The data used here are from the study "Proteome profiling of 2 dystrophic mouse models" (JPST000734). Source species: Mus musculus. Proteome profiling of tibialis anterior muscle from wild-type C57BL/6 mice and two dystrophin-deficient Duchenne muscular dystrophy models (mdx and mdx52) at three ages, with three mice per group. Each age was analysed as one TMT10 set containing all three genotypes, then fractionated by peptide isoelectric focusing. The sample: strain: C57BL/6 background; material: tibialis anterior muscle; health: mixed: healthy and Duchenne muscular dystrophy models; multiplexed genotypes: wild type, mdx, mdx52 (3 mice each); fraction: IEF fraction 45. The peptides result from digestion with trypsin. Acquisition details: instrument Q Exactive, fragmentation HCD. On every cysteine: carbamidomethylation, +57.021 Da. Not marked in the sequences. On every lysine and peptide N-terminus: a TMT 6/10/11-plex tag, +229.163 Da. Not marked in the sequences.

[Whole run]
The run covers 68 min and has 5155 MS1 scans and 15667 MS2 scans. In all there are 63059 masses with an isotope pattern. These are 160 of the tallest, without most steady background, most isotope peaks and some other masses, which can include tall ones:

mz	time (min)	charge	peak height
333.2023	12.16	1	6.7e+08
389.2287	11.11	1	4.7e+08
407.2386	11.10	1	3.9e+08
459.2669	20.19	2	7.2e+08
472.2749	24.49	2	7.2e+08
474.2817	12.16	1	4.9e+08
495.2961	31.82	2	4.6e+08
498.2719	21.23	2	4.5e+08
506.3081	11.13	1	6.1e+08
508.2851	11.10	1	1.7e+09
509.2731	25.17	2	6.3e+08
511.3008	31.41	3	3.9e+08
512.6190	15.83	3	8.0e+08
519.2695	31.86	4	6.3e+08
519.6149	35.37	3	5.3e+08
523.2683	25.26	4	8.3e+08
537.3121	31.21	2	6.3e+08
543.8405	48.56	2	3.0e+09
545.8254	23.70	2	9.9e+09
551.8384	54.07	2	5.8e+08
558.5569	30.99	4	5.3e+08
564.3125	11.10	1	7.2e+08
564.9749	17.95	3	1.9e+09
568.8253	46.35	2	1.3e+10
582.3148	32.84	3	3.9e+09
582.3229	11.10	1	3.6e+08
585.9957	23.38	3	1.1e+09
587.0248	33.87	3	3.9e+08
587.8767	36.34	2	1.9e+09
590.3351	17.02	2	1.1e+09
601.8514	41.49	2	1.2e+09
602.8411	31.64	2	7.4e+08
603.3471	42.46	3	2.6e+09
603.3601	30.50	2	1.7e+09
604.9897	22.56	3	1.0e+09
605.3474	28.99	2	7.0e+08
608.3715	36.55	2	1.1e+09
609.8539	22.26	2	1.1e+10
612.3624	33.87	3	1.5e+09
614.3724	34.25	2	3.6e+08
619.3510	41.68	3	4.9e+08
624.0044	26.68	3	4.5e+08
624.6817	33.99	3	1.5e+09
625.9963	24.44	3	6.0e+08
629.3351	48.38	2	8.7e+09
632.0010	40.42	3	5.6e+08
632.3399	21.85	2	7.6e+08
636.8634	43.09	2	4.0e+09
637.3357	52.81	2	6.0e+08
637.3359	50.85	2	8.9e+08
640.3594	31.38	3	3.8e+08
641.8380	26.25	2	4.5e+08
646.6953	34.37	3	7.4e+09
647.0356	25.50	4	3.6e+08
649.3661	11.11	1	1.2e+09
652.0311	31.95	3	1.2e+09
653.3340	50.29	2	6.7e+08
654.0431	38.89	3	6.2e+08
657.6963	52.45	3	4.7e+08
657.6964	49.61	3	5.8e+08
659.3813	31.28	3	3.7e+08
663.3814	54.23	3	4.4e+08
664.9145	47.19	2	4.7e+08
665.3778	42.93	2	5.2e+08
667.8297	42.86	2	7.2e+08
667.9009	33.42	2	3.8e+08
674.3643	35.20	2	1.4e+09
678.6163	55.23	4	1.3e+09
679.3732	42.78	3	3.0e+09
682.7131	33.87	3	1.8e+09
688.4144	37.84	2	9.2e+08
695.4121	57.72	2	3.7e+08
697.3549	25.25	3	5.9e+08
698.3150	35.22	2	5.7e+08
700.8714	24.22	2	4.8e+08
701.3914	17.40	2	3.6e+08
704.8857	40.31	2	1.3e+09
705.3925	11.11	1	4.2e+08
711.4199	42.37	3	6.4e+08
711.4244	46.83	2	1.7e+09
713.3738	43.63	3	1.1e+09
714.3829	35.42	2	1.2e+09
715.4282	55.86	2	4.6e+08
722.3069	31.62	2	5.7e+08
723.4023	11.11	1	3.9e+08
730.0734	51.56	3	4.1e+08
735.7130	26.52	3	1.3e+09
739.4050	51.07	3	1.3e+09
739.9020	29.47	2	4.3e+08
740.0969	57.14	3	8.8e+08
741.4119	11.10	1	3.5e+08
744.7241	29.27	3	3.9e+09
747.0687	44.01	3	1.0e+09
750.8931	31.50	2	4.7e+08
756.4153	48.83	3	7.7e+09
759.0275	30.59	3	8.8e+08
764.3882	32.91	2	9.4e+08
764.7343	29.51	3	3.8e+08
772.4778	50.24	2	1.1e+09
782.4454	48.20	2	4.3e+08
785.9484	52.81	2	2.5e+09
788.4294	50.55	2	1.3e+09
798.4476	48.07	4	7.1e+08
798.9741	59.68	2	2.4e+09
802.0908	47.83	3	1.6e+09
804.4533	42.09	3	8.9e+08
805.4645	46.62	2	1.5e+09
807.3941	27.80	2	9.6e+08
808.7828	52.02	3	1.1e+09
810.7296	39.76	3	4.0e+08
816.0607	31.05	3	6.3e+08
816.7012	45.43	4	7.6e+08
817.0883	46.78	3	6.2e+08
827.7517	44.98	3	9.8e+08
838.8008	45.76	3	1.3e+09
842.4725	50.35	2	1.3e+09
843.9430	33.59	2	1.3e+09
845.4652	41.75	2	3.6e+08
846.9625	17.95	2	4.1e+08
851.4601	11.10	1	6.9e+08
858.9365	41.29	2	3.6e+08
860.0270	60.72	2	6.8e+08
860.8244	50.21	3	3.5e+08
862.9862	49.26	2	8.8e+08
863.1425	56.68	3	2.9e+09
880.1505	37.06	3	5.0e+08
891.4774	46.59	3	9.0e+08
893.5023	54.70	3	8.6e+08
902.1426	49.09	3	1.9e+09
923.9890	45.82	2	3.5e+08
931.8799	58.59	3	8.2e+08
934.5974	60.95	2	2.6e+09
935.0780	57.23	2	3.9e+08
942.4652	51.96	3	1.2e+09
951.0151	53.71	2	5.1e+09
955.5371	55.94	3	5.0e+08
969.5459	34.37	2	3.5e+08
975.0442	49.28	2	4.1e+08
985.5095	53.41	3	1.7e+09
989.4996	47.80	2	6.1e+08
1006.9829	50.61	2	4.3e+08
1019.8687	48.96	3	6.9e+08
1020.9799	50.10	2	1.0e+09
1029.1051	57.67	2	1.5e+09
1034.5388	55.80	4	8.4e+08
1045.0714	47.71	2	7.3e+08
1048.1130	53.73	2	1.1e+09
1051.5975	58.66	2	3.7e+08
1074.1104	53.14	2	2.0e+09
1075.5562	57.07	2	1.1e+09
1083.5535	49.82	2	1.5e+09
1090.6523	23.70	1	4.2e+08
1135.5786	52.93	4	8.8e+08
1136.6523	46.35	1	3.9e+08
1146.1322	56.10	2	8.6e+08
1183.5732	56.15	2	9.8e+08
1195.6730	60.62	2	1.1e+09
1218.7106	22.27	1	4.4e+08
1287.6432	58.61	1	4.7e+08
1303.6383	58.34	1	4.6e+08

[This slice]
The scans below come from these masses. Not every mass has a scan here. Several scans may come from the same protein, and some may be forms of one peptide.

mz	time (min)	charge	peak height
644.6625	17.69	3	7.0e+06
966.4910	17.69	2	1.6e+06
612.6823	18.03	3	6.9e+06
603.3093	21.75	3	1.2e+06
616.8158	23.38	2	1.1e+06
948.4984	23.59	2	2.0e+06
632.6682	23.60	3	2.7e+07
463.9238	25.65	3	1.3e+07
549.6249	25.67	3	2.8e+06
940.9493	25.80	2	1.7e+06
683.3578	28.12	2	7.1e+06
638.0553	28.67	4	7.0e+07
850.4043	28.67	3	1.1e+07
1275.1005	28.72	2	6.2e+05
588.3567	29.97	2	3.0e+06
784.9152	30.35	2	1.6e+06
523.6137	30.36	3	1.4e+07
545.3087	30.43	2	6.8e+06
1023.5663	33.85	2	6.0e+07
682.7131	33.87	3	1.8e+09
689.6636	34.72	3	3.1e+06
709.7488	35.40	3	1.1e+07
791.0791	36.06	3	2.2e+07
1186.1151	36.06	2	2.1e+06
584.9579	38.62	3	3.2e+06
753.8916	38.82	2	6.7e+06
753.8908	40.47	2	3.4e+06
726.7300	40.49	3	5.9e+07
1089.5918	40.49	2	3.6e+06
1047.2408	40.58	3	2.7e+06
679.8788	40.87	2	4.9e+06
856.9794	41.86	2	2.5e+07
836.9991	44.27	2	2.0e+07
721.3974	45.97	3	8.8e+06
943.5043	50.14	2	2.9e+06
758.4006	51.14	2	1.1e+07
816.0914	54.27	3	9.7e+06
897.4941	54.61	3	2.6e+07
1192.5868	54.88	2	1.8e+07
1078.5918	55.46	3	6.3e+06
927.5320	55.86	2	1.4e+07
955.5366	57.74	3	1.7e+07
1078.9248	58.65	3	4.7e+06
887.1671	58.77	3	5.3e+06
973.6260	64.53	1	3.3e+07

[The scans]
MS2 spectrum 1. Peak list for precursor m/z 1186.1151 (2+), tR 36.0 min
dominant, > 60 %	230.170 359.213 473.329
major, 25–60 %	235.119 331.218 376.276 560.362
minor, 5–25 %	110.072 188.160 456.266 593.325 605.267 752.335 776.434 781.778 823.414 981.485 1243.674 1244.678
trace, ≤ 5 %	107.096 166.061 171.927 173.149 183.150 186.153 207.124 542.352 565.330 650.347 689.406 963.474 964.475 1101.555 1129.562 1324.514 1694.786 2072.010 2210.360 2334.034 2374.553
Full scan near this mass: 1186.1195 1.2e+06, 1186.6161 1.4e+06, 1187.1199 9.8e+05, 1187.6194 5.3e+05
Peak identities: y1 376.276 | y2 473.329 | y3 560.362 | y4 689.406 | y5 776.434 | y9 1243.674 | b1 359.213 | b2 456.266 | b3 593.325 | b5 823.414 | b7 981.485 | y3-H2O 542.352 | b7-H2O 963.474 | a1 331.218 | a3 565.330 | int PH-CO 207.124 | int PH 235.119 | immonium H 110.072 | tag ion 230.170 | b7-H2O isotope 964.475 | y9 isotope 1244.678
Proposed peptide: EPHTEASFPLQESESPK
Conf.: 99%
Alternative assignments: none found
Source protein: Syncoilin (Sync, Q9EPM5)

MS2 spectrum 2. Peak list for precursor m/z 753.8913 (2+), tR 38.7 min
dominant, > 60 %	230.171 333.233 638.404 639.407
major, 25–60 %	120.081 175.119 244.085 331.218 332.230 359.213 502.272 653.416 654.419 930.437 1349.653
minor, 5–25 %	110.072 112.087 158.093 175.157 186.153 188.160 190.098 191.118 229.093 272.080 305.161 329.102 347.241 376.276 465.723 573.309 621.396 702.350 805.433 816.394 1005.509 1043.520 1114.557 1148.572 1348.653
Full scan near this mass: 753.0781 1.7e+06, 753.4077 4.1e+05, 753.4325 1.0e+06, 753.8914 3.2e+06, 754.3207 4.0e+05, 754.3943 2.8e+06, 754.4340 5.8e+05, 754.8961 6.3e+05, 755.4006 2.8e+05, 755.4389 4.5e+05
Peak identities: y1 175.119 | y7 805.433 | y9 1005.509 | y10 1148.572 | b1 359.213 | b2 502.272 | b3 573.309 | b4 702.350 | b5 816.394 | b6 930.437 | b7 1043.520 | b8 1114.557 | y1-NH3 158.093 | y2-NH3 305.161 | a1 331.218 | immonium R-NH3 112.087 | immonium F 120.081 | tag ion 230.171
Proposed peptide: EE[+14.0157]AENNLAAFR
Conf.: 90%
Alternative assignments: none found
Source protein: Desmin (Des, P31001)

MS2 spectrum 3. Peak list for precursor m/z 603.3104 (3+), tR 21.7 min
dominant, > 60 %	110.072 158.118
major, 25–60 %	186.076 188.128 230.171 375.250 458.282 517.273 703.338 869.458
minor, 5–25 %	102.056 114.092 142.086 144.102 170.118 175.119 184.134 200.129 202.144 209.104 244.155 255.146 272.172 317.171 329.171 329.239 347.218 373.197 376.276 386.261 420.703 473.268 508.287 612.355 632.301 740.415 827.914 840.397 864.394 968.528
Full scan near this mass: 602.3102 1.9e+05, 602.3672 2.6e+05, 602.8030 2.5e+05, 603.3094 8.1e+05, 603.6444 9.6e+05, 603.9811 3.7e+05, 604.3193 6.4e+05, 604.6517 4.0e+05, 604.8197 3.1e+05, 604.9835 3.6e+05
Peak identities: y1 175.119 | y2 272.172 | y5 517.273 | y6 632.301 | y7 703.338 | y8 840.397 | y8²⁺ 420.703 | b1 329.239 | b2 458.282 | b4 612.355 | b5 740.415 | b6 869.458 | b7 968.528 | y2-NH3 255.146 | int HA 209.104 | immonium E 102.056 | immonium H 110.072 | tag ion 230.171
Proposed peptide: VEPGQEVHADASSPR
Conf.: 99%
Alternative assignments: none found
Source protein: Transforming, acidic coiled-coil containing protein 2 (Tacc2, E9Q8T1)

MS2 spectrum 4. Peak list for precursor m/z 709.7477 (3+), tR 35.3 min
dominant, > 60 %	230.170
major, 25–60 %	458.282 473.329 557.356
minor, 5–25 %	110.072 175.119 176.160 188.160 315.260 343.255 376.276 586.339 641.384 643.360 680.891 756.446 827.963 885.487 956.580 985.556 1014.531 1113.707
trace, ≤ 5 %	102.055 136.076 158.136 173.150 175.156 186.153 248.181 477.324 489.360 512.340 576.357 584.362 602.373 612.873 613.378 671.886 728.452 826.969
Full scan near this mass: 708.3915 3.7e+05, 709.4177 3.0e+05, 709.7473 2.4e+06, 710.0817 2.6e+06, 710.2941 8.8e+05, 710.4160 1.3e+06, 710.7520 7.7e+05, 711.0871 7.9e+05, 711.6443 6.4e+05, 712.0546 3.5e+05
Peak identities: y1 376.276 | y2 473.329 | y3 602.373 | y6 1113.707 | y6²⁺ 557.356 | b1 343.255 | b2 458.282 | b3 586.339 | b4 643.360 | b5 756.446 | b6 885.487 | b7 1014.531 | b11²⁺ 827.963 | y3-H2O 584.362 | y7-H2O²⁺ 612.873 | y11-NH3²⁺ 826.969 | a1 315.260 | a5 728.452 | int PGK 512.340 | int EPGK 641.384 | immonium E 102.055 | tag ion 230.170 | y7-H2O²⁺ isotope 613.378
Proposed peptide: IDQGLEEPGKEPK
Conf.: 99%
Alternative assignments: none found
Source protein: Nestin (Nes, Q6P5H2)

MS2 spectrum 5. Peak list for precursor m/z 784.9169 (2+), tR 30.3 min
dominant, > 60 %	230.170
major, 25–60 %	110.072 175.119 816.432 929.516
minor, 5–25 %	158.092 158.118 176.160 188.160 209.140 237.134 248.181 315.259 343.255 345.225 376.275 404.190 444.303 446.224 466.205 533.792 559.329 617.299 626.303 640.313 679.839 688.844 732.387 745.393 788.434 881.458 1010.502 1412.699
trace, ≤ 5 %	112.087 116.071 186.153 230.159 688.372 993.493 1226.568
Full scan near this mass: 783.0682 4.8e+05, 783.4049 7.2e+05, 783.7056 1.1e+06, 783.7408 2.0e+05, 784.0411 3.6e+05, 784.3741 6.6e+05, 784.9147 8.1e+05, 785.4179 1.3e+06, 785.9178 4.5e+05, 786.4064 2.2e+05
Peak identities: y1 175.119 | y3 404.190 | y5 640.313 | y8 881.458 | y9 1010.502 | y11 1226.568 | b1 343.255 | b2 444.303 | b3 559.329 | b4 688.372 | b5 745.393 | b6 816.432 | b7 929.516 | b8²⁺ 533.792 | y1-NH3 158.092 | a1 315.259 | a6 788.434 | int HV-CO 209.140 | int HV 237.134 | int HVND 466.205 | immonium H 110.072 | immonium R-NH3 112.087 | tag ion 230.170
Proposed peptide: LTDEGAIHVNDR
Conf.: 99%
Alternative assignments: none found
Source protein: SEC24 homolog B, COPII coat complex component (Sec24b, Q80ZX0)

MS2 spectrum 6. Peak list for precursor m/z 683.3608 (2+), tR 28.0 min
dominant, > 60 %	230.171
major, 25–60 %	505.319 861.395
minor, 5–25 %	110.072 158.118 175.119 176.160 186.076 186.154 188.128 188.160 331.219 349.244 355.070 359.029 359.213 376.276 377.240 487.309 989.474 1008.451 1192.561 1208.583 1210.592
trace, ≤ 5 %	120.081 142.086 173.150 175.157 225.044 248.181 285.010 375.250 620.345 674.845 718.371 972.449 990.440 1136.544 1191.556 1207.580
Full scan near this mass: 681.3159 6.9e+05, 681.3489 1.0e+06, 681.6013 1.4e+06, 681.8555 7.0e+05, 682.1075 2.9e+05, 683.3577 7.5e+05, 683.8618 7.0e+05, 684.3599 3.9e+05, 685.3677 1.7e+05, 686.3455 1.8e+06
Peak identities: y1 376.276 | y2 505.319 | y3 620.345 | y7 989.474 | b1 377.240 | b6 861.395 | b7 990.440 | y2-H2O 487.309 | y7-NH3 972.449 | a1 349.244 | p-NH3²⁺ 674.845 | immonium F 120.081 | tag ion 230.171
Proposed peptide: FND[-18.0106]GTDEK
Conf.: 75%
Alternative assignments: FNDGT[-18.0106]DEK 5%
Source protein: ATP synthase F(1) complex subunit alpha, mitochondrial (Atp5f1a, Q03265), if the peptide is right

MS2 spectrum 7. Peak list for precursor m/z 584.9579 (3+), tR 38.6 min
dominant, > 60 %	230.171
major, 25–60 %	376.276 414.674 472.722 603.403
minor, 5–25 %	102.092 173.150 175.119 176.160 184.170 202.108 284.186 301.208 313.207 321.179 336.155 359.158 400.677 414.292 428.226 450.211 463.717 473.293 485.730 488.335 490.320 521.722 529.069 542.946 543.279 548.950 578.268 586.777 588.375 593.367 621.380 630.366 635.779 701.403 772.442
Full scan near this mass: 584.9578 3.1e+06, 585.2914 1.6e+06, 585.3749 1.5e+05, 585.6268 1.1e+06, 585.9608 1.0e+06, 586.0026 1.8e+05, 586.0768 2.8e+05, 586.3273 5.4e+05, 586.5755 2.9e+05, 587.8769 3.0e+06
Peak identities: y1 376.276 | y2 490.320 | y3 603.403 | y5²⁺ 428.226 | y2-NH3 473.293 | tag ion 230.171
Proposed peptide: M[+15.9949]QTYEVDLNK + a calcium ion in place of two protons (+37.947 Da) (site open)
Conf.: 40%
Alternative assignments: none found
Source protein: Succinate dehydrogenase [ubiquinone] iron-sulfur subunit, mitochondrial (Sdhb, Q9CQA3), if the peptide is right

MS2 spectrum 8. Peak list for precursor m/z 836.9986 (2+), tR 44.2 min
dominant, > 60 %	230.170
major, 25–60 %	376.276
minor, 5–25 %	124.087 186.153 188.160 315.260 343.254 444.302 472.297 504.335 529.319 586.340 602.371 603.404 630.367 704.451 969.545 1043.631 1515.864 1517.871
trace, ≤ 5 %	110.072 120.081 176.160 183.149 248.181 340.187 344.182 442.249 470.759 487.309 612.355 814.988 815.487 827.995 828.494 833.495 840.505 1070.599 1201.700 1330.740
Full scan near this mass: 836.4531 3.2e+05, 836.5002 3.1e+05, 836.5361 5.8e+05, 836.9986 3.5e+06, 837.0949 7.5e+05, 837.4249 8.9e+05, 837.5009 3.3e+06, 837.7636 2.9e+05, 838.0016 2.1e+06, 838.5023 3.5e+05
Peak identities: y1 376.276 | y2 504.335 | y3 603.404 | y4 704.451 | y5 833.495 | y7 1043.631 | y9 1201.700 | y10 1330.740 | b1 343.254 | b2 472.297 | b3 529.319 | b4 630.367 | b6 840.505 | b7 969.545 | b8 1070.599 | y2-NH3 487.309 | y5-H2O 815.487 | b4-H2O 612.355 | a1 315.260 | a2 444.302 | a4 602.371 | p-H2O²⁺ 827.995 | int PLE 340.187 | int LET 344.182 | tag ion 230.170 | p-H2O²⁺ isotope 828.494
Proposed peptide: IEGTPLETVQK
Conf.: 99%
Alternative assignments: none found
Source protein: NADH dehydrogenase [ubiquinone] 1 beta subcomplex subunit 3 (Ndufb3, Q9CQZ6)

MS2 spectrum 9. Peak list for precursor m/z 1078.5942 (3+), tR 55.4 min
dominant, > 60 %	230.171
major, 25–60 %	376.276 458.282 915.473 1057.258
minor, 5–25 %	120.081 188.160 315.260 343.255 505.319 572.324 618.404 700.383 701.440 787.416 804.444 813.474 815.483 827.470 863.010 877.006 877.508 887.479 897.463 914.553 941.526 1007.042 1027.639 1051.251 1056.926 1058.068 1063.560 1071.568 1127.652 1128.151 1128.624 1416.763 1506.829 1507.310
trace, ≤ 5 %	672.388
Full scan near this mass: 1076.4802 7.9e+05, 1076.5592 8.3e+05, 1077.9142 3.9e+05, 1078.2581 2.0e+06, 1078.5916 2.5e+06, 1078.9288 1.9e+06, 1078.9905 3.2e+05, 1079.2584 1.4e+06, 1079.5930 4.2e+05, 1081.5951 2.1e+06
Peak identities: y1 376.276 | y2 505.319 | y3 618.404 | b1 343.255 | b2 458.282 | b3 572.324 | b4 700.383 | b5 787.416 | b6 915.473 | b11²⁺ 827.470 | b12²⁺ 877.006 | b13²⁺ 941.526 | b14²⁺ 1007.042 | b15²⁺ 1071.568 | y4-CH4SO 701.440 | y5-CH4SO 815.483 | y6-CH4SO 914.553 | y7-CH4SO 1027.639 | y10-CH4SO 1416.763 | b6-H2O 897.463 | a1 315.260 | a4 672.388 | a6 887.479 | p-CH4SO³⁺ 1056.926 | tag ion 230.171 | b12²⁺ isotope 877.508 | p-CH4SO³⁺ isotope 1057.258
Proposed peptide: IDNQSQPLGNKVEMEIVNM[+15.9949]LEK isolated at M+1
Conf.: 98%
Alternative assignments: none found
Source protein: Tropomodulin-1 (Tmod1, P49813)

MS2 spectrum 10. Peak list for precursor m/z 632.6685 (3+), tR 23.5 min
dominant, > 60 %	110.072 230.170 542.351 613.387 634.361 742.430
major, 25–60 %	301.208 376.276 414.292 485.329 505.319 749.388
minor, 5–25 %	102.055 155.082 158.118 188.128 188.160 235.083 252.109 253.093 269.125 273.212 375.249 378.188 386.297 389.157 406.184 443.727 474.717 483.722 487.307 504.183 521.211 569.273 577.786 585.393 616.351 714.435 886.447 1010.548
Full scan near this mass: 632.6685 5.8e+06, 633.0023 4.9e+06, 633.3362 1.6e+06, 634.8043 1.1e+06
Peak identities: y1 376.276 | y2 505.319 | y3 634.361 | y4 749.388 | y5 886.447 | y5²⁺ 443.727 | y8²⁺ 577.786 | b1 301.208 | b2 414.292 | b3 485.329 | b4 542.351 | b5 613.387 | b6 742.430 | b9 1010.548 | y2-H2O 487.307 | y3-H2O 616.351 | y8-NH3²⁺ 569.273 | a1 273.212 | a2 386.297 | a5 585.393 | a6 714.435 | int PG 155.082 | int NH 252.109 | int HD 253.093 | int PGN 269.125 | int PGNH 406.184 | int PGNHD 521.211 | immonium E 102.055 | immonium H 110.072 | tag ion 230.170
Proposed peptide: ALAGAEPGNHDEEK
Conf.: 99%
Alternative assignments: none found
Source protein: Transforming, acidic coiled-coil containing protein 2 (Tacc2, E9Q8T1)

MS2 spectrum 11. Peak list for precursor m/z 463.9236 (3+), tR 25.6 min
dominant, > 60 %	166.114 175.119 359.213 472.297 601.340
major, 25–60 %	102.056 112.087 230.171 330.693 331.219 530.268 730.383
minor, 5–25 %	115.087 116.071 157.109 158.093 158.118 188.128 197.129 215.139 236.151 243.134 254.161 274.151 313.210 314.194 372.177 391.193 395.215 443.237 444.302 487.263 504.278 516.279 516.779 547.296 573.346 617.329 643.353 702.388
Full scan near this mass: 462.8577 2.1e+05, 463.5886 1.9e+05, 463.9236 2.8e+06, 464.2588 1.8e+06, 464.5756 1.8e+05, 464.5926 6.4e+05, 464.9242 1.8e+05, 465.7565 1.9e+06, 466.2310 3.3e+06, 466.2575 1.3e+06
Peak identities: y1 175.119 | y2 331.219 | y2²⁺ 166.114 | y4 573.346 | y5²⁺ 330.693 | y6²⁺ 395.215 | y8²⁺ 516.279 | b1 359.213 | b3 601.340 | b4 730.383 | y1-H2O 157.109 | y1-NH3 158.093 | y2-H2O 313.210 | y2-NH3 314.194 | y3-NH3 443.237 | y5-NH3 643.353 | a4 702.388 | int VE[+14.0157]-CO 215.139 | int VE[+14.0157] 243.134 | int VE[+14.0157]E 372.177 | immonium E 102.056 | immonium R-NH3 112.087 | tag ion 230.171 | y8²⁺ isotope 516.779
Proposed peptide: EVE[+14.0157]ESLERR
Conf.: 45%
Alternative assignments: none found
Source protein: E3 ubiquitin-protein transferase MAEA (Maea, Q4VC33), if the peptide is right

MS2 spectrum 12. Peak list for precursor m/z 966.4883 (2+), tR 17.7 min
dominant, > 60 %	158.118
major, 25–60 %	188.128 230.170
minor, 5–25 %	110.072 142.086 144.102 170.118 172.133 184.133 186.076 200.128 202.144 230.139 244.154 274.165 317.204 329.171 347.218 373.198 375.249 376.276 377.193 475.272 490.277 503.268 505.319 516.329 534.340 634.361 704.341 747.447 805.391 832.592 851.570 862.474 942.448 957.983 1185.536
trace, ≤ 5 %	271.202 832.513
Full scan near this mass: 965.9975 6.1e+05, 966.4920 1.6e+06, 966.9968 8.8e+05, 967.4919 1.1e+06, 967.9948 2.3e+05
Peak identities: y1 376.276 | y2 505.319 | y3 634.361 | y4 747.447 | y5 862.474 | b1 317.204 | b3 503.268 | b5 704.341 | b6 805.391 | b7 942.448 | b9 1185.536 | a3 475.272 | p-NH3²⁺ 957.983 | immonium H 110.072 | tag ion 230.170
Proposed peptide: SGESNTHQDIEEK
Conf.: 99%
Alternative assignments: none found
Source protein: ATP-dependent clpX-like chaperone, mitochondrial (Clpx, Q9JHS4)

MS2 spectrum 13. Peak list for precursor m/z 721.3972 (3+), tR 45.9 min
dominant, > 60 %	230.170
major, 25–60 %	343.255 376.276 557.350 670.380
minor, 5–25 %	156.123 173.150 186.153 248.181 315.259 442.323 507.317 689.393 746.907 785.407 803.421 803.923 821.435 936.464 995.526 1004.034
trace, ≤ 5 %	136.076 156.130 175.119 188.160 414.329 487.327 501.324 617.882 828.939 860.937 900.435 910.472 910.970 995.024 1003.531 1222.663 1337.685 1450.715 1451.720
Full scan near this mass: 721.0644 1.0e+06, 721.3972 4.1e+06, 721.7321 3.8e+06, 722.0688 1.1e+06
Peak identities: y1 376.276 | y2 507.317 | y3 670.380 | y4 785.407 | y5 900.435 | y9²⁺ 803.421 | y10²⁺ 860.937 | y11²⁺ 910.472 | b1 343.255 | b2 442.323 | b3 557.350 | b5²⁺ 501.324 | b8²⁺ 689.393 | b9²⁺ 746.907 | a1 315.259 | a2 414.329 | immonium Y 136.076 | tag ion 230.170 | y9²⁺ isotope 803.923 | y11²⁺ isotope 910.970
Proposed peptide: LVDSKNFDDYMK
Conf.: 99%
Alternative assignments: none found
Source protein: Fatty acid-binding protein, heart (Fabp3, P11404)

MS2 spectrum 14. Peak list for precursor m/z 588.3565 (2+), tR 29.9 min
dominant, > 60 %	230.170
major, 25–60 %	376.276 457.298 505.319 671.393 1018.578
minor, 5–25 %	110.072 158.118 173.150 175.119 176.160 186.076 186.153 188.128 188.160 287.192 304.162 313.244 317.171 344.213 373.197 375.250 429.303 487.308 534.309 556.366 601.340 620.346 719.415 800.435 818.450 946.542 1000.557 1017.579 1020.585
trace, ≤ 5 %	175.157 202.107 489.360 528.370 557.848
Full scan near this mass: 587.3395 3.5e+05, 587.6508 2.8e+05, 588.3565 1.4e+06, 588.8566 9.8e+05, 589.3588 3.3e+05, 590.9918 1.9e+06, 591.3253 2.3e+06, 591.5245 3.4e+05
Peak identities: y1 376.276 | y2 505.319 | y3 620.346 | y4 719.415 | b1 287.192 | b2 344.213 | b3 457.298 | b4 556.366 | b5 671.393 | b6 800.435 | y2-H2O 487.308 | a3 429.303 | a4 528.370 | tag ion 230.170
Proposed peptide: GGLVDEK
Conf.: 99%
Alternative assignments: none found
Source protein: C-terminal-binding protein 1 (Ctbp1, O88712) (or a close relative)

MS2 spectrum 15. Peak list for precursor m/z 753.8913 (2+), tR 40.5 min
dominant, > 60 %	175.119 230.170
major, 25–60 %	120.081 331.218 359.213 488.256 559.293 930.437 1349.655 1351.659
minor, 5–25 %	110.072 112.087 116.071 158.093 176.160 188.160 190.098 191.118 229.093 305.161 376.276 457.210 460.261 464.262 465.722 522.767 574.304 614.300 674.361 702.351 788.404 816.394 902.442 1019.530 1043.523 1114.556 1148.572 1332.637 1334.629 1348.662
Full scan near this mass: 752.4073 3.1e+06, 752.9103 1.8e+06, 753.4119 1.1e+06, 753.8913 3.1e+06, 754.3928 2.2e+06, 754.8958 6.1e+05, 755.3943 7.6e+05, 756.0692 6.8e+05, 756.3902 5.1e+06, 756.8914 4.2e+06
Same precursor as scan 2, but 2 min later. A modification may sit on another residue here, which would move the fragments between the two sites. Recurring here: that scan's b1, b4, b5, b6, b7, b8, y1 and y10.
Peak identities: y1 175.119 | y4 464.262 | y9 1019.530 | y10 1148.572 | b1 359.213 | b2 488.256 | b3 559.293 | b4 702.351 | b5 816.394 | b6 930.437 | b7 1043.523 | b8 1114.556 | y1-NH3 158.093 | y2-NH3 305.161 | y6-NH3 674.361 | y7-NH3 788.404 | a1 331.218 | a2 460.261 | a6 902.442 | int NN 229.093 | immonium R-NH3 112.087 | immonium F 120.081 | tag ion 230.170
Proposed peptide: EEAE[+14.0157]NNLAAFR
Conf.: 90%
Alternative assignments: none found
Source protein: Desmin (Des, P31001)

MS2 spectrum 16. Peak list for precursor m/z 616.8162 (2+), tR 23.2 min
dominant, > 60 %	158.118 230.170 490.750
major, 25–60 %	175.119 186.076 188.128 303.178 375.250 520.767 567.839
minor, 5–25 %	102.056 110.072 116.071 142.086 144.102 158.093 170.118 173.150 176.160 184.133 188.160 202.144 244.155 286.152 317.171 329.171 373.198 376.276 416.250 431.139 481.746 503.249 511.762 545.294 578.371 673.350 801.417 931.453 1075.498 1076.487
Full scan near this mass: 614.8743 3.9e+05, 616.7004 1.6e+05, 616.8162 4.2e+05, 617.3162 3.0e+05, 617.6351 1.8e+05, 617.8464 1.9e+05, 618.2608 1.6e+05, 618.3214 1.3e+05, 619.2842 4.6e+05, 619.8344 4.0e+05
Peak identities: y1 175.119 | y2 303.178 | b1 416.250 | b2 545.294 | b3 673.350 | b5 801.417 | y1-NH3 158.093 | y2-NH3 286.152 | immonium E 102.056 | tag ion 230.170
Proposed peptide: WEQAGEQR
Conf.: 99%
Alternative assignments: none found
Source protein: Nestin (Nes, Q6P5H2)

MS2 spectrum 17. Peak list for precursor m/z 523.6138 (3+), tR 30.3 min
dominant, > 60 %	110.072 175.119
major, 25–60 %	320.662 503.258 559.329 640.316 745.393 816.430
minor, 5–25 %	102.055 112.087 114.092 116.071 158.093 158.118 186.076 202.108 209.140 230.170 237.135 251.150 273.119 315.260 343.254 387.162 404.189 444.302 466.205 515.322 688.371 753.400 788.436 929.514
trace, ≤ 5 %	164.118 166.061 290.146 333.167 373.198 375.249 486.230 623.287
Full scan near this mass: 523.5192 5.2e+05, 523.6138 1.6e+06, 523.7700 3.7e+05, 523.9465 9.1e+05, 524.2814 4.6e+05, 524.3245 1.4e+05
Same neutral mass as scan 5, in a different charge state and at about the same time. Shared peaks include scan 5's b3, b4, b5, b6, b7, y1, y3 and y5.
Peak identities: y1 175.119 | y2 290.146 | y3 404.189 | y4 503.258 | y5 640.316 | y5²⁺ 320.662 | y6 753.400 | b1 343.254 | b2 444.302 | b3 559.329 | b4 688.371 | b5 745.393 | b6 816.430 | b7 929.514 | y1-NH3 158.093 | y2-NH3 273.119 | y3-NH3 387.162 | y4-NH3 486.230 | y5-NH3 623.287 | a1 315.260 | a6 788.436 | int HV-CO 209.140 | int HV 237.135 | int IH 251.150 | int HVND 466.205 | immonium E 102.055 | immonium H 110.072 | immonium R-NH3 112.087 | tag ion 230.170
Proposed peptide: LTDEGAIHVNDR
Conf.: 99%
Alternative assignments: none found
Source protein: SEC24 homolog B, COPII coat complex component (Sec24b, Q80ZX0)

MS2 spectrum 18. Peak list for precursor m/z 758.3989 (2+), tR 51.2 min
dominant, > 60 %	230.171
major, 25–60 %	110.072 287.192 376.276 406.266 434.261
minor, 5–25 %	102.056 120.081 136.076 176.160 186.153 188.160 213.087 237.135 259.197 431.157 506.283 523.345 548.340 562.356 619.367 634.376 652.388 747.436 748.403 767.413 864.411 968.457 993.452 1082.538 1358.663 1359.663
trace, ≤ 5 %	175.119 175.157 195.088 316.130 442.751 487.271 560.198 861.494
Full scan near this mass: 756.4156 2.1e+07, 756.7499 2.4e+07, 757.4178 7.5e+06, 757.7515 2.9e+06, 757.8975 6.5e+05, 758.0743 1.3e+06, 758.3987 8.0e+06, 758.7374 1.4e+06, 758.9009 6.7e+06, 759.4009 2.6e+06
Peak identities: y1 376.276 | y2 523.345 | y3 652.388 | y4 767.413 | y6 1082.538 | b1 287.192 | b2 434.261 | b5 864.411 | b6 993.452 | y3-H2O 634.376 | y5-NH3 968.457 | a1 259.197 | a2 406.266 | int PW[+31.9898] 316.130 | int PW[+31.9898]D 431.157 | int PW[+31.9898]DE 560.198 | immonium E 102.056 | immonium F 120.081 | tag ion 230.171
Proposed peptide: GFPW[+31.9898]DEFK
Conf.: 90%
Alternative assignments: none found
Source protein: FAS-associated factor 1 (Faf1, P54731)

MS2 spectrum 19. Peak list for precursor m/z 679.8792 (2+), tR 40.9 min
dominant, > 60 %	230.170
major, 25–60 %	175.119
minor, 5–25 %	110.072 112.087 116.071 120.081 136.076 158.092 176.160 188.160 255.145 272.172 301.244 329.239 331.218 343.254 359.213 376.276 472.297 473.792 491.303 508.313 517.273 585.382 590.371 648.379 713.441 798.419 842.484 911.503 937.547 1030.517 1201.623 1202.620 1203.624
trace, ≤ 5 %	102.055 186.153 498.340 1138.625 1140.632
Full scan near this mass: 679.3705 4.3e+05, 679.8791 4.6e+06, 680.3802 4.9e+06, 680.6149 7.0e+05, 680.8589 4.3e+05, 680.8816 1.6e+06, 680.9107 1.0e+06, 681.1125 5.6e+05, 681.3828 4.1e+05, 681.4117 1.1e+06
Peak identities: y1 175.119 | y4 517.273 | y8 1030.517 | b1 329.239 | b2 472.297 | b3 585.382 | b4 713.441 | b5 842.484 | y1-NH3 158.092 | a1 301.244 | immonium E 102.055 | immonium R-NH3 112.087 | tag ion 230.170
Proposed peptide: VE[+14.0157]LQELNDR
Conf.: 90%
Alternative assignments: none found
Source protein: Desmin (Des, P31001) (or a close relative)

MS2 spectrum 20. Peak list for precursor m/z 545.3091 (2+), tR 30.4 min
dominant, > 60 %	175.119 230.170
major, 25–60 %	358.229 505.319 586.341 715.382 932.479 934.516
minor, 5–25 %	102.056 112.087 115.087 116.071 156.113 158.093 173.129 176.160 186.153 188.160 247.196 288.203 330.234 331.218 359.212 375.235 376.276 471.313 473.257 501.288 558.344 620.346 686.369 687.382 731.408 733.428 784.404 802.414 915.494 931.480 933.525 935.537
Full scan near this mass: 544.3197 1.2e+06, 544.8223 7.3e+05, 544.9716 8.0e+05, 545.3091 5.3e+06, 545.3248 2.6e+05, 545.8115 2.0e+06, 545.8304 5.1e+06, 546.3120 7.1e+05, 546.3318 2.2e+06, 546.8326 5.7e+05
Peak identities: y1 175.119 | y2 288.203 | y3 375.235 | y6 731.408 | b1 359.212 | b2 473.257 | b3 586.341 | b4 715.382 | b5 802.414 | b6 915.494 | y1-NH3 158.093 | b5-H2O 784.404 | a1 331.218 | a3 558.344 | immonium E 102.056 | immonium R-NH3 112.087 | tag ion 230.170
Proposed peptide: ENLESLR
Conf.: 99%
Alternative assignments: none found
Source protein: Nestin (Nes, Q6P5H2)

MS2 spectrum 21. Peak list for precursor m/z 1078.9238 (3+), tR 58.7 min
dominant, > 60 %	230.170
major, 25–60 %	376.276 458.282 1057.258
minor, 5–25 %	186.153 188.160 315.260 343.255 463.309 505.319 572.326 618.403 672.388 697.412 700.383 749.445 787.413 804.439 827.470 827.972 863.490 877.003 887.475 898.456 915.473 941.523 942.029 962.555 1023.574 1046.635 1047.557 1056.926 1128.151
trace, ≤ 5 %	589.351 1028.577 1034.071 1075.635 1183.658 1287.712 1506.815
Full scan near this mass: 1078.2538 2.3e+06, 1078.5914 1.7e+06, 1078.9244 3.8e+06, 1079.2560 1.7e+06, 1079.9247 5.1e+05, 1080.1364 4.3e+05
Peak identities: y1 376.276 | y2 505.319 | y3 618.403 | y4 749.445 | y5 863.490 | y6 962.555 | y7 1075.635 | b1 343.255 | b2 458.282 | b3 572.326 | b4 700.383 | b5 787.413 | b6 915.473 | b11²⁺ 827.470 | b12²⁺ 877.003 | b13²⁺ 941.523 | y9-CH4SO 1287.712 | b6-NH3 898.456 | a1 315.260 | a4 672.388 | a6 887.475 | p-CH4SO³⁺ 1056.926 | tag ion 230.170 | b11²⁺ isotope 827.972 | b13²⁺ isotope 942.029 | p-CH4SO³⁺ isotope 1057.258
Proposed peptide: IDNQSQPLGNKVEM[+15.9949]EIVNMLEK isolated at M+2
Conf.: 99%
Alternative assignments: none found
Source protein: Tropomodulin-1 (Tmod1, P49813)

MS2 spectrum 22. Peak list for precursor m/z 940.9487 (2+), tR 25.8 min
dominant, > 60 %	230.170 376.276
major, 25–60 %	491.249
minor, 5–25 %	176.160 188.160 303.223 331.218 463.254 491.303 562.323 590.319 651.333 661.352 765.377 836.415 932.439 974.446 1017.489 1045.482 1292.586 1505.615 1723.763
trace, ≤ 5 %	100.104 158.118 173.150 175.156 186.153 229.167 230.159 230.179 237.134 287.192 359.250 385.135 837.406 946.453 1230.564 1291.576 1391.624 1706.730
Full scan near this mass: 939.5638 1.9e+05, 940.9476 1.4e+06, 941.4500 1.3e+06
Peak identities: y1 376.276 | y2 491.303 | y3 651.333 | y4 765.377 | y5 836.415 | y10 1291.576 | b1 331.218 | b2 491.249 | b3 590.319 | b4 661.352 | b7 974.446 | b8 1045.482 | b10 1230.564 | b12 1505.615 | y1-NH3 359.250 | a1 303.223 | a2 463.254 | a3 562.323 | a7 946.453 | a8 1017.489 | p-NH3²⁺ 932.439 | int AD[-18.0106]ES 385.135 | tag ion 230.170 | y10 isotope 1292.586
Proposed peptide: TCVAD[-18.0106]ESAANCDK
Conf.: 70%
Alternative assignments: TCVADE[-18.0106]SAANCDK 10%; TCVADES[-18.0106]AANCDK 10%
Source protein: Albumin (Alb, P07724)

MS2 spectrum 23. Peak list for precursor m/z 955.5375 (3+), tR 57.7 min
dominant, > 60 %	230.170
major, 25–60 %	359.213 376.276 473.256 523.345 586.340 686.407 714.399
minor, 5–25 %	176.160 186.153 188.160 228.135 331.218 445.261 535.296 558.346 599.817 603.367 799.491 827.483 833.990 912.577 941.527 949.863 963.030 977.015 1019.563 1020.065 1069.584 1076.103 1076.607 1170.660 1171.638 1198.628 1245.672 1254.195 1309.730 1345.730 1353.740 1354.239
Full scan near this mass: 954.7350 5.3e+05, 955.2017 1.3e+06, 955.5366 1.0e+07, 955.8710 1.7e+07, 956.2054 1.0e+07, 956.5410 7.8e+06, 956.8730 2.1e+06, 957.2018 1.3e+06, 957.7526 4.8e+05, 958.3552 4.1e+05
Peak identities: y1 376.276 | y2 523.345 | y3 686.407 | y4 799.491 | y5 912.577 | y7 1170.660 | y12²⁺ 833.990 | y15²⁺ 1019.563 | y16²⁺ 1076.103 | b1 359.213 | b2 473.256 | b3 586.340 | b4 714.399 | b5 827.483 | b6 941.527 | b7 1069.584 | b8 1198.628 | b15²⁺ 977.015 | b18²⁺ 1171.638 | y8-NH3 1309.730 | a1 331.218 | a2 445.261 | a3 558.346 | p-NH3³⁺ 949.863 | int NL 228.135 | tag ion 230.170 | y15²⁺ isotope 1020.065 | y16²⁺ isotope 1076.607
Proposed peptide: ENLQLNQEVGAIREELLYFK
Conf.: 99%
Alternative assignments: none found
Source protein: N-acetyltaurine hydrolase (Pter, Q60866)

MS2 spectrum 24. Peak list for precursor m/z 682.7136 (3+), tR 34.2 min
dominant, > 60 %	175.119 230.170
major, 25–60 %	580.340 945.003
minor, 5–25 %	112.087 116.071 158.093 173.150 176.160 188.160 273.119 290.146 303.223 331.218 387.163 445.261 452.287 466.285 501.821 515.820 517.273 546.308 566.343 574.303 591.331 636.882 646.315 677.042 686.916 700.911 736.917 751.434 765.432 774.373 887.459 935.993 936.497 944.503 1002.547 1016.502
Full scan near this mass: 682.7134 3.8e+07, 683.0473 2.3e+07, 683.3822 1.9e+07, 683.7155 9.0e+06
Peak identities: y1 175.119 | y2 290.146 | y4 517.273 | y5 646.315 | y6 774.373 | y7 887.459 | y8 1016.502 | y10²⁺ 736.917 | b1 331.218 | b2 445.261 | b3 574.303 | b4²⁺ 466.285 | b5²⁺ 515.820 | b6²⁺ 580.340 | b7²⁺ 636.882 | b8²⁺ 700.911 | b9²⁺ 765.432 | y1-NH3 158.093 | y2-NH3 273.119 | y3-NH3 387.163 | a1 303.223 | a3 546.308 | p-NH3³⁺ 677.042 | immonium R-NH3 112.087 | tag ion 230.170
Proposed peptide: TNEKVELQELNDR
Conf.: 99%
Alternative assignments: none found
Source protein: Desmin (Des, P31001) (or a close relative)

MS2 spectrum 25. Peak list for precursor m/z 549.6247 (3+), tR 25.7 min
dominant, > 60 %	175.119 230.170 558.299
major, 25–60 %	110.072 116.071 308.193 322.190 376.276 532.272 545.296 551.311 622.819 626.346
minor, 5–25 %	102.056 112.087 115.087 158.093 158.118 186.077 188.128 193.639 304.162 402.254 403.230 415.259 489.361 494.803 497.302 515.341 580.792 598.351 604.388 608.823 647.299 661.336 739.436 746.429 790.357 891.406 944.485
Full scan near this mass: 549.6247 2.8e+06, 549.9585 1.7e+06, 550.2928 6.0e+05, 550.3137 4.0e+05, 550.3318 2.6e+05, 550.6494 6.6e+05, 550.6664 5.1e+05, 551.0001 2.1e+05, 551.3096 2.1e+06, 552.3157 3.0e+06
Peak identities: y1 175.119 | y2 304.162 | y3 403.230 | y4 532.272 | y5 647.299 | y6 790.357 | y7 891.406 | b1²⁺ 193.639 | b4²⁺ 322.190 | b8²⁺ 558.299 | b9²⁺ 622.819 | y1-NH3 158.093 | b3-NH3 497.302 | b4-NH3 626.346 | b5-NH3 739.436 | immonium E 102.056 | immonium R-NH3 112.087 | tag ion 230.170
Proposed peptide: RAGELTE[+14.0157]DEVER
Conf.: 90%
Alternative assignments: none found
Source protein: Small ribosomal subunit protein uS13 (Rps18, P62270)

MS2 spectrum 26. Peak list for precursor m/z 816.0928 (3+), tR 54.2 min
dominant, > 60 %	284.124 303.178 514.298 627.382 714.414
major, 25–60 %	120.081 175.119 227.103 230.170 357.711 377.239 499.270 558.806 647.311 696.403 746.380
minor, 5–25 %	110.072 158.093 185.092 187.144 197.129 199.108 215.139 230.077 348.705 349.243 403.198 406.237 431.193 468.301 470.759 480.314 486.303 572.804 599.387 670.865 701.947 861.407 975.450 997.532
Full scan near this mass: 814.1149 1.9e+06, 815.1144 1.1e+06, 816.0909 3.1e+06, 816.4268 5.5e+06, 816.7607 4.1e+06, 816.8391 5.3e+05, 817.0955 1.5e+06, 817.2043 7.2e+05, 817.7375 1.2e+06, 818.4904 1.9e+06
Peak identities: y1 175.119 | y3 303.178 | y7 647.311 | y8 746.380 | y9 861.407 | y10 975.450 | b1 377.239 | b2 514.298 | b3 627.382 | b4 714.414 | b4²⁺ 357.711 | b5²⁺ 406.237 | b6²⁺ 470.759 | b7 997.532 | b7²⁺ 499.270 | b8²⁺ 572.804 | y1-NH3 158.093 | b4-H2O 696.403 | b4-H2O²⁺ 348.705 | b10-H2O²⁺ 670.865 | a1 349.243 | a2 486.303 | a3 599.387 | int SP 185.092 | int LT-CO 187.144 | int LT-H2O 197.129 | int PE-CO 199.108 | int LT 215.139 | int PE 227.103 | int ND 230.077 | int PEG 284.124 | int PEGF 431.193 | immonium H 110.072 | immonium F 120.081 | tag ion 230.170
Proposed peptide: FHISPEGFLTINDVGTADAGR
Conf.: 99%
Alternative assignments: none found
Source protein: Peroxidasin homolog (Pxdn, Q3UQ28)

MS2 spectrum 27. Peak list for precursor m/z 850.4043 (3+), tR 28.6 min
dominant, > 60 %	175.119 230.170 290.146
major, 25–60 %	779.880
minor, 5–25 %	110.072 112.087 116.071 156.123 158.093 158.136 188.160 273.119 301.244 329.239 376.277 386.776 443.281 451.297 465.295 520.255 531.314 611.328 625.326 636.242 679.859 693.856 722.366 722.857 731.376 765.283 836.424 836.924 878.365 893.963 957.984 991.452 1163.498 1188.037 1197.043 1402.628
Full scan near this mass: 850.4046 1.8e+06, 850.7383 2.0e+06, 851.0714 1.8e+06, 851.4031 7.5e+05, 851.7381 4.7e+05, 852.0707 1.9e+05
Peak identities: y1 175.119 | y2 290.146 | y5 636.242 | y6 765.283 | y7 878.365 | y8 991.452 | y10 1163.498 | b1 329.239 | b2 443.281 | b4²⁺ 465.295 | b6²⁺ 625.326 | b7²⁺ 693.856 | b8²⁺ 722.366 | b9²⁺ 779.880 | b10²⁺ 836.424 | b16²⁺ 1188.037 | y1-NH3 158.093 | y2-NH3 273.119 | a1 301.244 | immonium H 110.072 | immonium R-NH3 112.087 | tag ion 230.170 | b10²⁺ isotope 836.924
Proposed peptide: VNKECCHGDLLECADDR
Conf.: 99%
Alternative assignments: none found
Source protein: Albumin (Alb, P07724)

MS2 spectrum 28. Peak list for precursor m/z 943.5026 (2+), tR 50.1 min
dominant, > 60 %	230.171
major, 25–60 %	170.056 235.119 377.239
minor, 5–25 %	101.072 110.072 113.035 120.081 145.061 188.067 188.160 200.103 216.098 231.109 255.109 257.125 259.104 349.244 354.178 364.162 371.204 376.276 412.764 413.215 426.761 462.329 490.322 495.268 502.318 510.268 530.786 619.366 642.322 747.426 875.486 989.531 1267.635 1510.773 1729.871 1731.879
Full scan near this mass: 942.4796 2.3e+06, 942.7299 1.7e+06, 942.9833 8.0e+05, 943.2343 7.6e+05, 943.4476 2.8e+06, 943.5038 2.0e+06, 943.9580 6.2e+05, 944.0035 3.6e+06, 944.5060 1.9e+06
Peak identities: y3 371.204 | y6 642.322 | y12 1267.635 | b1 377.239 | b2 490.322 | b3 619.366 | b4 747.426 | b5 875.486 | b6 989.531 | y2-NH3 255.109 | y3-NH3 354.178 | a1 349.244 | a2 462.329 | int NAA 257.125 | immonium Q 101.072 | immonium F 120.081 | tag ion 230.171
Proposed peptide: FLEQQNAALAAEVN[-17.0265]R
Conf.: 70%
Alternative assignments: none found
Source protein: Desmin (Des, P31001), if the peptide is right

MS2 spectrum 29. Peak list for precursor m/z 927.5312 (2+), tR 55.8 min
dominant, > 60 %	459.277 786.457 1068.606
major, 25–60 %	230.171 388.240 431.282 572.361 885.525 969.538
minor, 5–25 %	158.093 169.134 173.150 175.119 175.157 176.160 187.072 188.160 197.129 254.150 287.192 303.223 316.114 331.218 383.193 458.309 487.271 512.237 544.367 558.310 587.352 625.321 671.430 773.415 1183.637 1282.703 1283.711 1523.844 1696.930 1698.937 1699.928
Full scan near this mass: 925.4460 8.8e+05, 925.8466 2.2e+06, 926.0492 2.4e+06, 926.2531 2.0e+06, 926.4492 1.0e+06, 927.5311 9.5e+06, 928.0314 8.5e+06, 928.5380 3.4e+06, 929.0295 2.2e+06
Peak identities: y1 175.119 | y4 458.309 | y5 587.352 | y7 773.415 | y9 969.538 | y10 1068.606 | y11 1183.637 | y12 1282.703 | y15 1523.844 | b1 331.218 | b2 388.240 | b3 459.277 | b4 572.361 | b5 671.430 | b6 786.457 | b7 885.525 | y1-NH3 158.093 | a1 303.223 | a3 431.282 | a4 544.367 | int VP-CO 169.134 | int GE 187.072 | int VP 197.129 | int PVG 254.150 | int GEE 316.114 | int PVGE 383.193 | int PVGEE 512.237 | int PVGEEL 625.321 | tag ion 230.171 | y12 isotope 1283.711
Proposed peptide: TGAIVDVPVGEELLGR
Conf.: 99%
Alternative assignments: none found
Source protein: ATP synthase F(1) complex subunit alpha, mitochondrial (Atp5f1a, Q03265)

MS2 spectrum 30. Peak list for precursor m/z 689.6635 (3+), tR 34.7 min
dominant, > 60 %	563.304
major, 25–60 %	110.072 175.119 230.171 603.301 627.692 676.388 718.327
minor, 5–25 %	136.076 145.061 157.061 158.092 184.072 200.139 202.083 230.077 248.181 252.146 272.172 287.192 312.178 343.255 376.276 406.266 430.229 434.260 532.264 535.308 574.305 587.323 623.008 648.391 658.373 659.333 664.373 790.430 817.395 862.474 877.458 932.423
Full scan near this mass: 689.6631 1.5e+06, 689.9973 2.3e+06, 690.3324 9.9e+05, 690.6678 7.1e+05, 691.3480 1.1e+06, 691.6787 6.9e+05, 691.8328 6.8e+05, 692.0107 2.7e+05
Peak identities: y1 175.119 | y2 312.178 | y4 532.264 | y5 603.301 | y6 718.327 | y7 817.395 | y8 932.423 | b1 287.192 | b2 434.260 | b3 563.304 | b4 676.388 | b5 790.430 | b6 877.458 | y1-NH3 158.092 | b4-H2O 658.373 | a2 406.266 | a3 535.308 | a4 648.391 | int SG 145.061 | int NS-H2O 184.072 | int NS 202.083 | int ND 230.077 | immonium H 110.072 | immonium Y 136.076 | tag ion 230.171
Proposed peptide: GFELNSGSNDVDAGYHR
Conf.: 99%
Alternative assignments: none found
Source protein: Kelch-like protein 21 (Klhl21, Q3U410)

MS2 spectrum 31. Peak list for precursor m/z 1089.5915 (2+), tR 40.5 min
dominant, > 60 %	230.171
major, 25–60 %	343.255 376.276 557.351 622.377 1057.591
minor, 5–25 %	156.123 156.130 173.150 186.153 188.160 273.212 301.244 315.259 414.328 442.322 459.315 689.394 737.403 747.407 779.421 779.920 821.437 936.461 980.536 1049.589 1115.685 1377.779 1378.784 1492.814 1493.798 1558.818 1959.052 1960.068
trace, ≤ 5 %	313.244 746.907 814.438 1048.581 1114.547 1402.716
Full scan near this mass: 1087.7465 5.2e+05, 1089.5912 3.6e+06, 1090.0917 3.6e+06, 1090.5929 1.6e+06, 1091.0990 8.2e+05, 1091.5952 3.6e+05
Relative to scan 13, this peptide measures about 16.00 Da heavier. The peaks in common include scan 13's b1, b2, b3, b8²⁺, b9²⁺ and y1.
Peak identities: y1 376.276 | b1 343.255 | b2 442.322 | b3 557.351 | b6 1115.685 | b8 1377.779 | b8²⁺ 689.394 | b9 1492.814 | b9²⁺ 746.907 | y2-CH4SO 459.315 | y3-CH4SO 622.377 | y4-CH4SO 737.403 | a1 315.259 | a2 414.328 | p-CH4SO²⁺ 1057.591 | tag ion 230.171 | b8 isotope 1378.784
Proposed peptide: LVDSKNFDDYM[+15.9949]K
Conf.: 99%
Alternative assignments: none found
Source protein: Fatty acid-binding protein, heart (Fabp3, P11404)

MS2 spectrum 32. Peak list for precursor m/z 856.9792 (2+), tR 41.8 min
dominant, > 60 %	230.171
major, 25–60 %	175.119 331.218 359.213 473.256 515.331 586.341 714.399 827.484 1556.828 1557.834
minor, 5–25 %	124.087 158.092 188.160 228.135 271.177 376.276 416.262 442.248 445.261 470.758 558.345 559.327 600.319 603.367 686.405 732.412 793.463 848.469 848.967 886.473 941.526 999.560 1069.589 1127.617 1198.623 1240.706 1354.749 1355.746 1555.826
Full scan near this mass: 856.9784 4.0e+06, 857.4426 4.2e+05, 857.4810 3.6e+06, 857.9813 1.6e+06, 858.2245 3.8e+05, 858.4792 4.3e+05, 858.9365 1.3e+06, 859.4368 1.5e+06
Compared with scan 23, the neutral mass is about 1151.65 Da lighter. Recurring here: scan 23's b1, b2, b3, b4, b5, b6, b7 and b8.
Peak identities: y1 175.119 | y4 416.262 | y5 515.331 | y8 886.473 | y9 999.560 | y10 1127.617 | y11 1240.706 | y12 1354.749 | b1 359.213 | b2 473.256 | b3 586.341 | b4 714.399 | b5 827.484 | b6 941.526 | b7 1069.589 | b8 1198.623 | y1-NH3 158.092 | y2-NH3 271.177 | a1 331.218 | a2 445.261 | a3 558.345 | a4 686.405 | p-NH3²⁺ 848.469 | int NL 228.135 | tag ion 230.171 | p-NH3²⁺ isotope 848.967 | y12 isotope 1355.746
Proposed peptide: ENLQLNQEVGAIR
Conf.: 99%
Alternative assignments: none found
Source protein: N-acetyltaurine hydrolase (Pter, Q60866)

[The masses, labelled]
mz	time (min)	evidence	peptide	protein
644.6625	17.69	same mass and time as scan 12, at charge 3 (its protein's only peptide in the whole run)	SGESNTHQDIEEK	Clpx (rests on one peptide)
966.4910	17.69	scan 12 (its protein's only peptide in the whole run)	SGESNTHQDIEEK	Clpx (rests on one peptide)
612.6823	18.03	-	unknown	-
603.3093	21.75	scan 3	VEPGQEVHADASSPR	Tacc2
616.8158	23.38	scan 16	WEQAGEQR	Nes
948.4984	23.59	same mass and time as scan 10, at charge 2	ALAGAEPGNHDEEK	Tacc2
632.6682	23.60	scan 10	ALAGAEPGNHDEEK	Tacc2
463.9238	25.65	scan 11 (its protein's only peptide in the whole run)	EVE[+14.0157]ESLERR (only a guess)	Maea, if the peptide is right (rests on one peptide)
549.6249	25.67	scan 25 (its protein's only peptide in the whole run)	RAGELTE[+14.0157]DEVER	Rps18 (rests on one peptide)
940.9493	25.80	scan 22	TCVAD[-18.0106]ESAANCDK (site uncertain)	Alb
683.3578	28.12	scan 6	FND[-18.0106]GTDEK (uncertain)	Atp5f1a, if the peptide is right
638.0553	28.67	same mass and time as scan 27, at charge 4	VNKECCHGDLLECADDR	Alb
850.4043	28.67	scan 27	VNKECCHGDLLECADDR	Alb
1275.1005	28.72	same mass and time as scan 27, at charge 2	VNKECCHGDLLECADDR	Alb
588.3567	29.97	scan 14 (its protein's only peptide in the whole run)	GGLVDEK	Ctbp1 (or a close relative) (rests on one peptide)
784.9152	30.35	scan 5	LTDEGAIHVNDR	Sec24b
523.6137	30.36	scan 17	LTDEGAIHVNDR	Sec24b
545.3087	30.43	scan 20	ENLESLR	Nes
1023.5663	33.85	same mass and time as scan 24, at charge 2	TNEKVELQELNDR	Des (or a close relative)
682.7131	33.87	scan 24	TNEKVELQELNDR	Des (or a close relative)
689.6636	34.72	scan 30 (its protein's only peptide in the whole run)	GFELNSGSNDVDAGYHR	Klhl21 (rests on one peptide)
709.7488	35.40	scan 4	IDQGLEEPGKEPK	Nes
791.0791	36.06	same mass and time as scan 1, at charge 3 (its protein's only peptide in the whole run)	EPHTEASFPLQESESPK	Sync (rests on one peptide)
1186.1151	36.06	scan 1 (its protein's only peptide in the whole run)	EPHTEASFPLQESESPK	Sync (rests on one peptide)
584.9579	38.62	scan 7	M[+15.9949]QTYEVDLNK, carrying a calcium ion in place of two protons (+37.947 Da) at an undetermined site (only a guess)	Sdhb, if the peptide is right
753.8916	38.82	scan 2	EE[+14.0157]AENNLAAFR	Des
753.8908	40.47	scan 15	EEAE[+14.0157]NNLAAFR	Des
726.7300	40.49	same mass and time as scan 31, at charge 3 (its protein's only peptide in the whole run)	LVDSKNFDDYM[+15.9949]K	Fabp3 (rests on one peptide)
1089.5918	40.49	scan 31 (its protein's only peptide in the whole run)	LVDSKNFDDYM[+15.9949]K	Fabp3 (rests on one peptide)
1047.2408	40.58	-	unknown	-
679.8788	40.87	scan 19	VE[+14.0157]LQELNDR	Des (or a close relative)
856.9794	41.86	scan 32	ENLQLNQEVGAIR	Pter
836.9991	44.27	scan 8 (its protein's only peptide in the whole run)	IEGTPLETVQK	Ndufb3 (rests on one peptide)
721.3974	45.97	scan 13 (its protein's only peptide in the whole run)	LVDSKNFDDYMK	Fabp3 (rests on one peptide)
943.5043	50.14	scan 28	FLEQQNAALAAEVN[-17.0265]R (uncertain)	Des, if the peptide is right
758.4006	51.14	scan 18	GFPW[+31.9898]DEFK	Faf1
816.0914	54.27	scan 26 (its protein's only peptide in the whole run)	FHISPEGFLTINDVGTADAGR	Pxdn (rests on one peptide)
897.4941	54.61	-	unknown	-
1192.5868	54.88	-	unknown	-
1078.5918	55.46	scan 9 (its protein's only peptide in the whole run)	IDNQSQPLGNKVEMEIVNM[+15.9949]LEK isolated at M+1	Tmod1 (rests on one peptide)
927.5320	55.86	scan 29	TGAIVDVPVGEELLGR	Atp5f1a
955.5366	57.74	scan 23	ENLQLNQEVGAIREELLYFK	Pter
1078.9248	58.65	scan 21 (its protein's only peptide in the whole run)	IDNQSQPLGNKVEM[+15.9949]EIVNMLEK isolated at M+2	Tmod1 (rests on one peptide)
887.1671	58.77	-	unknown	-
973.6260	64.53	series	likely a PEG-type polymer or detergent, in a series with steps of C2H4O	-

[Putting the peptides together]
- Scans 2, 15, 19 and 24: 3 peptides of Desmin (Des, P31001). These scans cover residues 105-117 and 201-211 of its 469 residues. 2 of the peptides could also come from a close relative. Scan 28 may belong here too.
- Scans 3 and 10: 2 peptides of Transforming, acidic coiled-coil containing protein 2 (Tacc2, E9Q8T1). These scans cover residues 536-549 and 737-751 of its 2879 residues.
- Scans 4, 16 and 20: 3 peptides of Nestin (Nes, Q6P5H2). These scans cover residues 1025-1031, 1390-1402 and 1568-1575 of its 1864 residues.
- Scans 22 and 27: 2 peptides of Albumin (Alb, P07724). These scans cover residues 76-88 and 265-281 of its 608 residues.
- Scans 23 and 32: 2 peptides of N-acetyltaurine hydrolase (Pter, Q60866). These scans cover residues 69-88 of its 349 residues.